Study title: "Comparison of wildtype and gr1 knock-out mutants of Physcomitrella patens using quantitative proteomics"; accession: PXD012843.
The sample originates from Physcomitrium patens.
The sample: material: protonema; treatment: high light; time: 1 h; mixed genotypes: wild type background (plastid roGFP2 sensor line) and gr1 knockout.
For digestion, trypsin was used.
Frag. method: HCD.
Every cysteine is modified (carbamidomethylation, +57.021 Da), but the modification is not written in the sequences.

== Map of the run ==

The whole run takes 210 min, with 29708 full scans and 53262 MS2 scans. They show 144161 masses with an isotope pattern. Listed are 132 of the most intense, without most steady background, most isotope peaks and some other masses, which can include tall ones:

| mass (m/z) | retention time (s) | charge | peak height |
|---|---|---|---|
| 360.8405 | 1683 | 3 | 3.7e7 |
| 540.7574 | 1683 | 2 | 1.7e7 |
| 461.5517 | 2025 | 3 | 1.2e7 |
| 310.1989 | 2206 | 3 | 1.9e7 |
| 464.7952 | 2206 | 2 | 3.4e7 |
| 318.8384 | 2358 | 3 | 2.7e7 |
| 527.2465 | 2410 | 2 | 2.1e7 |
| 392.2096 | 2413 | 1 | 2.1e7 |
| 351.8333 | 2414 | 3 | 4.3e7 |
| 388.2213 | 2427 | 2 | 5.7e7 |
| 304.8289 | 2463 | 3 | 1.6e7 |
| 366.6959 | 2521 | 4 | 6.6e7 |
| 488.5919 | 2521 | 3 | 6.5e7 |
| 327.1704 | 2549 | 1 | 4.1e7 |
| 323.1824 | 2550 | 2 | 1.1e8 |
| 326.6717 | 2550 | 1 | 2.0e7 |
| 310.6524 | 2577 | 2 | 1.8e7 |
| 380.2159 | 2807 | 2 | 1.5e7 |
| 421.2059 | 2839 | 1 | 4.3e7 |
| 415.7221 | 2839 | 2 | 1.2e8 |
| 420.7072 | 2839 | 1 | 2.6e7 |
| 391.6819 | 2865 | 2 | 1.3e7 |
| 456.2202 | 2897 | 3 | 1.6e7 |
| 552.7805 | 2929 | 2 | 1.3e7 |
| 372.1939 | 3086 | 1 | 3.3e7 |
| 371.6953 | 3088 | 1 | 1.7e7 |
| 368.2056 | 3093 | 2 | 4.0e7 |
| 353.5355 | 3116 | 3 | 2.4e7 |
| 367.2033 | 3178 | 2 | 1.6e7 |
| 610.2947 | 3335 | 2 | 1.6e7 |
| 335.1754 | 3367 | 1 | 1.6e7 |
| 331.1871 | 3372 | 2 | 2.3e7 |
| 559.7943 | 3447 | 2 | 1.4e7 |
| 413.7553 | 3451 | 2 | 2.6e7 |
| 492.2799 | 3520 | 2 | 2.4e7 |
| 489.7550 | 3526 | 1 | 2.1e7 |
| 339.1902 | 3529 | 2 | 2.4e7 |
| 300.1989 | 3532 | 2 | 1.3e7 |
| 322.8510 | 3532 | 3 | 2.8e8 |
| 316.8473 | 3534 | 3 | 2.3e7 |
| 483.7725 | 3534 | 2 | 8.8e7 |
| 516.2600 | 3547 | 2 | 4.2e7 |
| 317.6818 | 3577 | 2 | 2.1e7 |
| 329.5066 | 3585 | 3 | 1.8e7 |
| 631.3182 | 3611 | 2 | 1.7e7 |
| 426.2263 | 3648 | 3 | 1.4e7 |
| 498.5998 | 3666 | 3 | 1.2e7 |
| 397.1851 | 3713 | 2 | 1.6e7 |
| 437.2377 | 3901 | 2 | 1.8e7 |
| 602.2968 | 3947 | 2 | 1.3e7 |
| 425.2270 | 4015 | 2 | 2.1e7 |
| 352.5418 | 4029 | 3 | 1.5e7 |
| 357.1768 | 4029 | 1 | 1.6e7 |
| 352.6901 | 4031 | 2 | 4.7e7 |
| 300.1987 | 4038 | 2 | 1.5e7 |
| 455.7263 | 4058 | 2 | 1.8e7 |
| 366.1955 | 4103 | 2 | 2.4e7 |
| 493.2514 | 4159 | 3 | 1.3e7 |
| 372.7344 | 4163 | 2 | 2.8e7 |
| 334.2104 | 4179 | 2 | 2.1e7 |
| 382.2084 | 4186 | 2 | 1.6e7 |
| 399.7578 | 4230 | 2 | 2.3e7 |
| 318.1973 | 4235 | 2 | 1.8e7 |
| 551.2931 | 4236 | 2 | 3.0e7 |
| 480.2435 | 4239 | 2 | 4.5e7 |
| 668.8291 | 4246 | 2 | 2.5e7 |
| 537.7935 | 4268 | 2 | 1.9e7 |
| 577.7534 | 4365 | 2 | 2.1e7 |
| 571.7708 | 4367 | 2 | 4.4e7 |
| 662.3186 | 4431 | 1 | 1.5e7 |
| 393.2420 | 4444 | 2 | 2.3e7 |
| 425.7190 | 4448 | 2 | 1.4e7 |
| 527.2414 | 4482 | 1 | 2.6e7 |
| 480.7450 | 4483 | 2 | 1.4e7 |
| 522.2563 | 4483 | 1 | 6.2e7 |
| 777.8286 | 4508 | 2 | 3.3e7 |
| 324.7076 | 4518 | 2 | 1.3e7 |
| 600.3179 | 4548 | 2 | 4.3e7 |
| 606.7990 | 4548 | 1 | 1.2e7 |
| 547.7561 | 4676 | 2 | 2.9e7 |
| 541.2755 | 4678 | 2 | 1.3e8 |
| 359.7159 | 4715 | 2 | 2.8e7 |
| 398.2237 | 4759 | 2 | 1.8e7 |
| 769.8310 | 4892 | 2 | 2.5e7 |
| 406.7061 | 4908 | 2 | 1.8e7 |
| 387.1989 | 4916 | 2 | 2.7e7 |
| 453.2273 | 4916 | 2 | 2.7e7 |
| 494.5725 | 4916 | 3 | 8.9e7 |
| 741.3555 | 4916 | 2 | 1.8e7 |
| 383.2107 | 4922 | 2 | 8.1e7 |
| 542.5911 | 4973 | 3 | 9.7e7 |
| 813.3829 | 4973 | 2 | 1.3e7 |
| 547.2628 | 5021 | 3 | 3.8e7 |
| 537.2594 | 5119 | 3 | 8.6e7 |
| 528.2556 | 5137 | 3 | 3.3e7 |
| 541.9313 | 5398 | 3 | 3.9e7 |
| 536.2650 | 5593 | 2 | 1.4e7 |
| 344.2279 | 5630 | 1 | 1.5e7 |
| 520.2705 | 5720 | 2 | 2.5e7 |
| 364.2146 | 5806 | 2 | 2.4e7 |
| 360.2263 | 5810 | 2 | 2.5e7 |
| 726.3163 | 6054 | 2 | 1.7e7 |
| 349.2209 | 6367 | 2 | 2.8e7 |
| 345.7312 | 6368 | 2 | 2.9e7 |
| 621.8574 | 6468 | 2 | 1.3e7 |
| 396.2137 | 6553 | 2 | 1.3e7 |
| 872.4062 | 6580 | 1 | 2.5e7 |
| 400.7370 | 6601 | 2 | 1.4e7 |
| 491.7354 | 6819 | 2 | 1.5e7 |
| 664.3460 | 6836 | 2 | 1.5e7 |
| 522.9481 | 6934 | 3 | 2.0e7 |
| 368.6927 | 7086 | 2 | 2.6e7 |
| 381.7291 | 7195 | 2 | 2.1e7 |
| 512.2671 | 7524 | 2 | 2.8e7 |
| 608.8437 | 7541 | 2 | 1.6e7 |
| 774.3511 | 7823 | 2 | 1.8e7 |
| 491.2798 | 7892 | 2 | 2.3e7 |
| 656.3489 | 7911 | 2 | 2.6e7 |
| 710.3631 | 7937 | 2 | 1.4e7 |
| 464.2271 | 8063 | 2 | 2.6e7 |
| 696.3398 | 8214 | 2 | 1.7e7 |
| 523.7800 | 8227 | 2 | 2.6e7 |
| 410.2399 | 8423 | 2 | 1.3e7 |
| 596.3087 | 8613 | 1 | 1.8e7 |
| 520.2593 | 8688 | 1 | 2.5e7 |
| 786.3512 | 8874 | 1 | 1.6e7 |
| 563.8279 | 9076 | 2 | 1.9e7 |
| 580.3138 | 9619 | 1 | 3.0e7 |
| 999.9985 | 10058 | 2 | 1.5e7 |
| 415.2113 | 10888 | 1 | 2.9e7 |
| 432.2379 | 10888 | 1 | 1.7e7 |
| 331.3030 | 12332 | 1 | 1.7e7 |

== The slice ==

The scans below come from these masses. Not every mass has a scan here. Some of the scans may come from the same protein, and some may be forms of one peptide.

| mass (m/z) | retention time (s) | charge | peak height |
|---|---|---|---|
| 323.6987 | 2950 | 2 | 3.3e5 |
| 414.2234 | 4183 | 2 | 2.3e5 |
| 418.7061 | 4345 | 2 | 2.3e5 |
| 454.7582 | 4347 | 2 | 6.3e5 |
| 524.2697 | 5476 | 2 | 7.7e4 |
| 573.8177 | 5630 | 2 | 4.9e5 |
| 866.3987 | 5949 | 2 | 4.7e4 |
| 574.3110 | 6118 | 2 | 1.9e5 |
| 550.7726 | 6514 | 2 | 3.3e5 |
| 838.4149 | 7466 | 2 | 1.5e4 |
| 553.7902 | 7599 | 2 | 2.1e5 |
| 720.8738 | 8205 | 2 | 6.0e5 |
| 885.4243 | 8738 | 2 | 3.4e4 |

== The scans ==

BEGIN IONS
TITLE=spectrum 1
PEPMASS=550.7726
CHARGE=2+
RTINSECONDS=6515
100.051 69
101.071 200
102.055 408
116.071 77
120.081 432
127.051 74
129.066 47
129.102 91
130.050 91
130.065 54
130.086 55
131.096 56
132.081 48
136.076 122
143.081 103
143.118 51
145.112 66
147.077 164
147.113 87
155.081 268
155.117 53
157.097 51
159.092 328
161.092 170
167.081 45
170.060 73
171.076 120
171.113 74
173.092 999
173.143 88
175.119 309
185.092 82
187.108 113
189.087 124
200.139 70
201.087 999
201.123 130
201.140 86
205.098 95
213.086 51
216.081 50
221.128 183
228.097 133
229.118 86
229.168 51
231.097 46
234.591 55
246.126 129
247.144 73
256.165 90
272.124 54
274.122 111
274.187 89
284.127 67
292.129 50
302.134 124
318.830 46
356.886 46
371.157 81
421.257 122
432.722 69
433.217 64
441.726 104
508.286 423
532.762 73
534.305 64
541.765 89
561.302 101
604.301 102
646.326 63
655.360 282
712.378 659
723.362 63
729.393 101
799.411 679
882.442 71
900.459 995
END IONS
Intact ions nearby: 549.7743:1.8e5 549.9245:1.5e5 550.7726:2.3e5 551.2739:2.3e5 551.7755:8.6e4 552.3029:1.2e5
Ranking:
1) AETSGFSFVR (firm)
Marked peaks: 102.055 = immonium E, 120.081 = immonium F, 161.092 = int. TS-CO, 171.076 = int. TS-H2O, 173.092 = a2, 175.119 = y1, 189.087 = int. TS, 201.087 = b2, 205.098 = int. GF, 213.086 = int. ET-H2O, 231.097 = int. ET, 247.144 = int. FV, 274.187 = y2, 284.127 = b3-H2O, 292.129 = int. SGF, 302.134 = b3, 371.157 = b4-H2O, 421.257 = y3, 441.726 = y8-H2O 2+, 508.286 = y4, 541.765 = precursor-H2O 2+, 655.360 = y5, 712.378 = y6, 799.411 = y7, 882.442 = y8-H2O, 900.459 = y8

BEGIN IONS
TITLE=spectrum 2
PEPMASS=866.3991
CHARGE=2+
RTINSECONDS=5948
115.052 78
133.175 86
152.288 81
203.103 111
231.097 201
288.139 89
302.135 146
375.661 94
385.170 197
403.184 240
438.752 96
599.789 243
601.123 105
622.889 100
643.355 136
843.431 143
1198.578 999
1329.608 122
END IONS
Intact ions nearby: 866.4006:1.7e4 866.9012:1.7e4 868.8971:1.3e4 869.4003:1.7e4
Ranking:
1) TEATMPEEEAPSNLGR (good)
Marked peaks: 203.103 = a2, 231.097 = b2, 302.135 = b3, 385.170 = b4-H2O, 403.184 = b4, 599.789 = y11 2+, 643.355 = y6, 843.431 = y8, 1198.578 = y11, 1329.608 = y12

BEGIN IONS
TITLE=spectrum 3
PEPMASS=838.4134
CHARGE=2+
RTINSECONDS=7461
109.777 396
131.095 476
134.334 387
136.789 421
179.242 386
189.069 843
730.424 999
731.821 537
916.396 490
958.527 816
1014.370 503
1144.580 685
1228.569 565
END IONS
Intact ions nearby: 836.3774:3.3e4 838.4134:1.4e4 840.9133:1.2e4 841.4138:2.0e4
Ranking:
1) GMVQDGEEVALVQSGR via the M+1 peak (good)
Marked peaks: 189.069 = b2, 730.424 = y7, 958.527 = y9, 1144.580 = y11, 1228.569 = b12

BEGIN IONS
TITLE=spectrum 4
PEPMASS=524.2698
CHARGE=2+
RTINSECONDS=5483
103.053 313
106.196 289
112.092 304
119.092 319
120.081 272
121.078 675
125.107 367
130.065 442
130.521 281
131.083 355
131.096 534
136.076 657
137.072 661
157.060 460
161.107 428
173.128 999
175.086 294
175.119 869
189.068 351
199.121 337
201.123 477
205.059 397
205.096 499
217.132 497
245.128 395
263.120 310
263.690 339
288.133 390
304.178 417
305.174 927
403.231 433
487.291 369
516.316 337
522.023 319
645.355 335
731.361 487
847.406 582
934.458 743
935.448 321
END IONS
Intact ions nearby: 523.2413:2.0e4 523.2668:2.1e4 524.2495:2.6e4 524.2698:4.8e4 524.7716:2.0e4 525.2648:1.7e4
Ranking:
1) LSDSEILDR (firm)
Marked peaks: 173.128 = a2, 175.119 = y1, 201.123 = b2, 403.231 = y3, 516.316 = y4, 645.355 = y5, 847.406 = y7, 934.458 = y8

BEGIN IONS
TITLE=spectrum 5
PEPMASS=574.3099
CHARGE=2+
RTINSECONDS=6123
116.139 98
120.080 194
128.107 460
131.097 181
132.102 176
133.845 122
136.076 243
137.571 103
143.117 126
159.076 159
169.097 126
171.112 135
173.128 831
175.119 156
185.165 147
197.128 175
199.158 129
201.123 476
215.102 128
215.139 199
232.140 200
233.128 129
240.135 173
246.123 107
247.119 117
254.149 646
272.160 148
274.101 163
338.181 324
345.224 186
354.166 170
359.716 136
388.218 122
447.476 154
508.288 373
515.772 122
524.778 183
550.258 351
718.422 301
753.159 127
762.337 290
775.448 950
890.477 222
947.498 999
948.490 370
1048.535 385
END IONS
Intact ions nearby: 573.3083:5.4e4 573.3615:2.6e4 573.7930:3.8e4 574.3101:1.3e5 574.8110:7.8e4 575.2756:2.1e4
Ranking:
1) VTGN(deam)GPIYLGR (tentative)
2) VTGN(deam)GPIYIGR (tentative)
Marked peaks (best match): 136.076 = immonium Y, 143.117 = int. LG-CO, 159.076 = int. TG, 171.112 = int. LG, 173.128 = a2, 175.119 = y1, 201.123 = b2, 232.140 = y2, 240.135 = b3-H2O, 274.101 = int. TGN(deam), 345.224 = y3, 359.716 = y6 2+, 508.288 = y4, 515.772 = y10-H2O 2+, 524.778 = y10 2+, 718.422 = y6, 775.448 = y7, 890.477 = y8, 947.498 = y9, 1048.535 = y10

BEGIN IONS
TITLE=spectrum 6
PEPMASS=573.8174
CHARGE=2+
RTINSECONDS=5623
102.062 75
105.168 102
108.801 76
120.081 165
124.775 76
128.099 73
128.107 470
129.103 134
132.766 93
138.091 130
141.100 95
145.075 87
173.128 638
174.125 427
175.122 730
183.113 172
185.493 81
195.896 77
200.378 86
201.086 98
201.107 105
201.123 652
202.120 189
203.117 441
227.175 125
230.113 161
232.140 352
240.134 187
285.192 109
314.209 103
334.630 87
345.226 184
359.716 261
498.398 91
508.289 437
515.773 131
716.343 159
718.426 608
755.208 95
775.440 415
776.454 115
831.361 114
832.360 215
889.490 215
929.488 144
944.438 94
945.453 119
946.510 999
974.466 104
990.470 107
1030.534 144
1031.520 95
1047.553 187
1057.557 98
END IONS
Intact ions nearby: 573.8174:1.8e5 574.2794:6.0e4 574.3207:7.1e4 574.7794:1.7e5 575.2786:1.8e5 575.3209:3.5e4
Ranking:
1) VTGNGPIYLGR (fair)
2) VTGNGPIYIGR (speculative)
Marked peaks (best match): 173.128 = a2, 175.122 = y1, 183.113 = b2-H2O, 201.123 = b2, 232.140 = y2, 240.134 = b3-H2O, 345.226 = y3, 359.716 = y6 2+, 508.289 = y4, 515.773 = y10-NH3 2+, 718.426 = y6, 775.440 = y7, 889.490 = y8, 929.488 = y9-NH3, 946.510 = y9, 1030.534 = y10-NH3, 1047.553 = y10

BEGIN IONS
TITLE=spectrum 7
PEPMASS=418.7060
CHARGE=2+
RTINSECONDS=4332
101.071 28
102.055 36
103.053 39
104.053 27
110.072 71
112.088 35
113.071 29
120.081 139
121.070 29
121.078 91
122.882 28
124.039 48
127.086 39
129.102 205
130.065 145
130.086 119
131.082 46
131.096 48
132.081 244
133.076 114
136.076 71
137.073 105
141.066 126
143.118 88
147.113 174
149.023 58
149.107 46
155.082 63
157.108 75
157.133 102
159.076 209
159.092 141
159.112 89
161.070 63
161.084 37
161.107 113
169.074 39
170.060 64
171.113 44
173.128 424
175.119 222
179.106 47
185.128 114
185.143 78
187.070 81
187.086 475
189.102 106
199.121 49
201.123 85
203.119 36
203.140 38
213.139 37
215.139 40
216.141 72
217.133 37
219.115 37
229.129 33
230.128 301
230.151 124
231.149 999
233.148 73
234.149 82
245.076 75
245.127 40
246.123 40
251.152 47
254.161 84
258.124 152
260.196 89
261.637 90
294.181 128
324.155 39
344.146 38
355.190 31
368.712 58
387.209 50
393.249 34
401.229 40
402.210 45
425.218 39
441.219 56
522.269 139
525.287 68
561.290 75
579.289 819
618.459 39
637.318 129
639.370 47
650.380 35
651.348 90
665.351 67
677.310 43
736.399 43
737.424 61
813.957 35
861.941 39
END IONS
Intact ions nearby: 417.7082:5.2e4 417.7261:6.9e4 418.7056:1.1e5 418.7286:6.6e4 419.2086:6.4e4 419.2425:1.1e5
Ranking:
1) AWGPYSR (speculative)
Marked peaks: 112.088 = immonium R-NH3, 136.076 = immonium Y, 157.108 = y1-H2O, 159.092 = immonium W, 175.119 = y1, 230.128 = a2, 245.127 = y2-NH3, 258.124 = b2, 261.637 = y4 2+, 425.218 = y3, 522.269 = y4, 579.289 = y5

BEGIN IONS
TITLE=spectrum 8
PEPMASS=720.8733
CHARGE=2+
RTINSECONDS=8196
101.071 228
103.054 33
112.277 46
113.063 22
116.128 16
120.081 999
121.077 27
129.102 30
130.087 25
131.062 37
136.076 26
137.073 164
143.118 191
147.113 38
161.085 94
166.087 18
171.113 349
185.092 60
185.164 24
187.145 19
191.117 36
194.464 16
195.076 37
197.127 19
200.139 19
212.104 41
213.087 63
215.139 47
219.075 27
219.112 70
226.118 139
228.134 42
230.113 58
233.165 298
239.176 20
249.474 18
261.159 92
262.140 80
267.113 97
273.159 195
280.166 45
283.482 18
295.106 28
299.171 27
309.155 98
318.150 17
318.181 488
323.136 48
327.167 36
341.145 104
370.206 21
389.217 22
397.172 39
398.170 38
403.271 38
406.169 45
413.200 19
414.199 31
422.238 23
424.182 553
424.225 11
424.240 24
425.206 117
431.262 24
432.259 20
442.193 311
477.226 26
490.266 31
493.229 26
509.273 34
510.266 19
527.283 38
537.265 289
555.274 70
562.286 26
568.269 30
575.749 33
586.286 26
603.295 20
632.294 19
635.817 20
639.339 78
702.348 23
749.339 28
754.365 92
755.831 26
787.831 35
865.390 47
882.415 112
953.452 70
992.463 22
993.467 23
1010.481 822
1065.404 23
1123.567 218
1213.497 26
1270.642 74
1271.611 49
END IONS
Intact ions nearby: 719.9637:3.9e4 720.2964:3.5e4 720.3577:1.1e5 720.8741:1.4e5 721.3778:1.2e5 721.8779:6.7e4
Ranking:
1) VAFLGAQDTLYDK (firm)
Marked peaks: 101.071 = immonium Q, 120.081 = immonium F, 129.102 = y1-H2O, 130.087 = y1-NH3, 136.076 = immonium Y, 143.118 = a2, 147.113 = y1, 171.113 = b2, 187.145 = int. TL-CO, 191.117 = int. AF-CO, 197.127 = int. TL-H2O, 215.139 = int. TL, 219.112 = int. AF, 233.165 = int. FL-CO, 261.159 = int. FL, 262.140 = y2, 318.181 = b3, 370.206 = int. LGAQ, 389.217 = int. AFLG, 403.271 = a4, 425.206 = y3, 431.262 = b4, 477.226 = y8 2+, 493.229 = int. DTLY, 562.286 = y10 2+, 635.817 = y11 2+, 639.339 = y5, 754.365 = y6, 865.390 = y7-NH3, 882.415 = y7, 953.452 = y8, 992.463 = y9-H2O, 993.467 = y9-NH3, 1010.481 = y9, 1123.567 = y10, 1270.642 = y11

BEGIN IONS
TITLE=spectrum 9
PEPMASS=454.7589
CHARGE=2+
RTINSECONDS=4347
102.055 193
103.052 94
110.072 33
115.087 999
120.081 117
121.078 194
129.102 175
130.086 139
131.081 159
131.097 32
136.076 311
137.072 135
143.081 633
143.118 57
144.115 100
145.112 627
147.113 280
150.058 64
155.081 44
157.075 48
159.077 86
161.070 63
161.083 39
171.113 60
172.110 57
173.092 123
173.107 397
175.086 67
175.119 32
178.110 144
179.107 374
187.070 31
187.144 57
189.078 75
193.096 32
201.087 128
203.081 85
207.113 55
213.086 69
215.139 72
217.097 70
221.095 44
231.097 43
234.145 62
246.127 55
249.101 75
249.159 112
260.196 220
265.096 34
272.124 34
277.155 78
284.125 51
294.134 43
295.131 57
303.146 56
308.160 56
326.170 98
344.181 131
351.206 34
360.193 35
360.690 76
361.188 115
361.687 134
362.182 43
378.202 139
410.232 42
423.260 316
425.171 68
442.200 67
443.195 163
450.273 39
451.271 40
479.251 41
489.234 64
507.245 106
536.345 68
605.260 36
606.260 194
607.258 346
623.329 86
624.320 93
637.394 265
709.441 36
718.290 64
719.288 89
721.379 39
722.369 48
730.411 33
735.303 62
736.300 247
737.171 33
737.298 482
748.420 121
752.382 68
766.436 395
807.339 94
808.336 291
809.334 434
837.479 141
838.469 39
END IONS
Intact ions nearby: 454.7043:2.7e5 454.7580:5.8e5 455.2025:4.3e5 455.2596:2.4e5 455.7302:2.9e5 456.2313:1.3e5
Ranking:
1) AAETIYIK (firm)
Marked peaks: 102.055 = immonium E, 115.087 = a2, 129.102 = y1-H2O, 130.086 = y1-NH3, 136.076 = immonium Y, 143.081 = b2, 147.113 = y1, 260.196 = y2, 272.124 = b3, 326.170 = int. ETI-H2O, 344.181 = int. ETI, 360.193 = int. TIY-H2O, 378.202 = int. TIY, 410.232 = y7-H2O 2+, 423.260 = y3, 507.245 = int. ETIY, 536.345 = y4, 637.394 = y5, 748.420 = y6-H2O, 766.436 = y6, 837.479 = y7

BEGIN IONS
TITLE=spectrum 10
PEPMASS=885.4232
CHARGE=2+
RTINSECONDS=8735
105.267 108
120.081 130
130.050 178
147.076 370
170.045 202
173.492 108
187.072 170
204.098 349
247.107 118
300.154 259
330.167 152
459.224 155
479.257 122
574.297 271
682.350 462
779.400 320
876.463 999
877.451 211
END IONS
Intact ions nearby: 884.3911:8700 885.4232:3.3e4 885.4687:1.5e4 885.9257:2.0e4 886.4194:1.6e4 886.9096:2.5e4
Ranking:
1) DLTFENSSPPPPGGAVGQ (good)
Marked peaks: 120.081 = immonium F, 130.050 = y1-NH3, 147.076 = y1, 187.072 = y2-NH3, 204.098 = y2, 330.167 = b3, 459.224 = b4-H2O, 682.350 = y8, 779.400 = y9, 876.463 = y10

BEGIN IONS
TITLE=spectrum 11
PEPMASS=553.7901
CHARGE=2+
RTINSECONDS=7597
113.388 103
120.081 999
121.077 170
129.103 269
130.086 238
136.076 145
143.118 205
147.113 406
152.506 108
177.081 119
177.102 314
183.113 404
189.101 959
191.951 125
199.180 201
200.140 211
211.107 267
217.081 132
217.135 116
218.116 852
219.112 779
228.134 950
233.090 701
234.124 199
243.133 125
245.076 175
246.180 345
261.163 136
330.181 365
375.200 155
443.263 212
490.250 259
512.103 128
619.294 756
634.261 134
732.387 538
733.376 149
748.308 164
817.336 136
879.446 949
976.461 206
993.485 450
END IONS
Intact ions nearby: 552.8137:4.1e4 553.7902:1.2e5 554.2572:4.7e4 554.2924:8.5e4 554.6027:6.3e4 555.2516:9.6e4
Ranking:
1) INFLEDEVK (firm)
Marked peaks: 120.081 = immonium F, 129.103 = y1-H2O, 130.086 = y1-NH3, 147.113 = y1, 200.140 = a2, 211.107 = b2-NH3, 217.081 = int. ED-CO, 228.134 = b2, 243.133 = int. LE, 245.076 = int. ED, 246.180 = y2, 375.200 = b3, 490.250 = y4, 619.294 = y5, 732.387 = y6, 879.446 = y7, 976.461 = y8-NH3, 993.485 = y8

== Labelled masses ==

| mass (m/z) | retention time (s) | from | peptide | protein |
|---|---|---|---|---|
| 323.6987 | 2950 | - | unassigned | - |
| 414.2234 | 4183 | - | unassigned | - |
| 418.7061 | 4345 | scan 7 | AWGPYSR (only a guess) | Pectinesterase (A0A2K1IDC6), if the peptide is right |
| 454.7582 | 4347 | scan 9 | AAETIYIK | Uncharacterized protein (A9S9Q5) |
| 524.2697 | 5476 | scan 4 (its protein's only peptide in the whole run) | LSDSEILDR | AAA+ ATPase domain-containing protein (A9RE82) (rests on one peptide) |
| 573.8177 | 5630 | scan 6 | VTGNGPIYLGR (I or L uncertain) | Pectinesterase (A0A2K1IDC6) |
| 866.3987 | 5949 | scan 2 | TEATMPEEEAPSNLGR | Pyruvate kinase (A9TCR0) |
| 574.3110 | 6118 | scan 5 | VTGN(deam)GPIYLGR (I or L uncertain) | Pectinesterase (A0A2K1IDC6) |
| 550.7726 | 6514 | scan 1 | AETSGFSFVR | Pectinesterase (A0A2K1IDC6) |
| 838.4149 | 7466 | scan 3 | GMVQDGEEVALVQSGR via the M+1 peak | Pyruvate kinase (A9TCR0) |
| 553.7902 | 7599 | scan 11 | INFLEDEVK | Pyruvate kinase (A9TCR0) |
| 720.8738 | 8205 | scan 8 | VAFLGAQDTLYDK | Pectinesterase (A0A2K1IDC6) |
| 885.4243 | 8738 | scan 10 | DLTFENSSPPPPGGAVGQ | Pectinesterase (A0A2K1IDC6) |

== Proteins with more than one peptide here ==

- Scans 1, 5, 6, 8 and 10: 4 peptides of Pectinesterase (LOC112277451, A0A2K1IDC6). These scans cover residues 173-190, 207-219, 270-279 and 282-292 of its 375 residues. Scan 7 may belong here too.
- Scans 2, 3 and 11: 3 peptides of Pyruvate kinase (LOC112289845, A9TCR0). These scans cover residues 94-102, 455-470 and 562-577 of its 596 residues.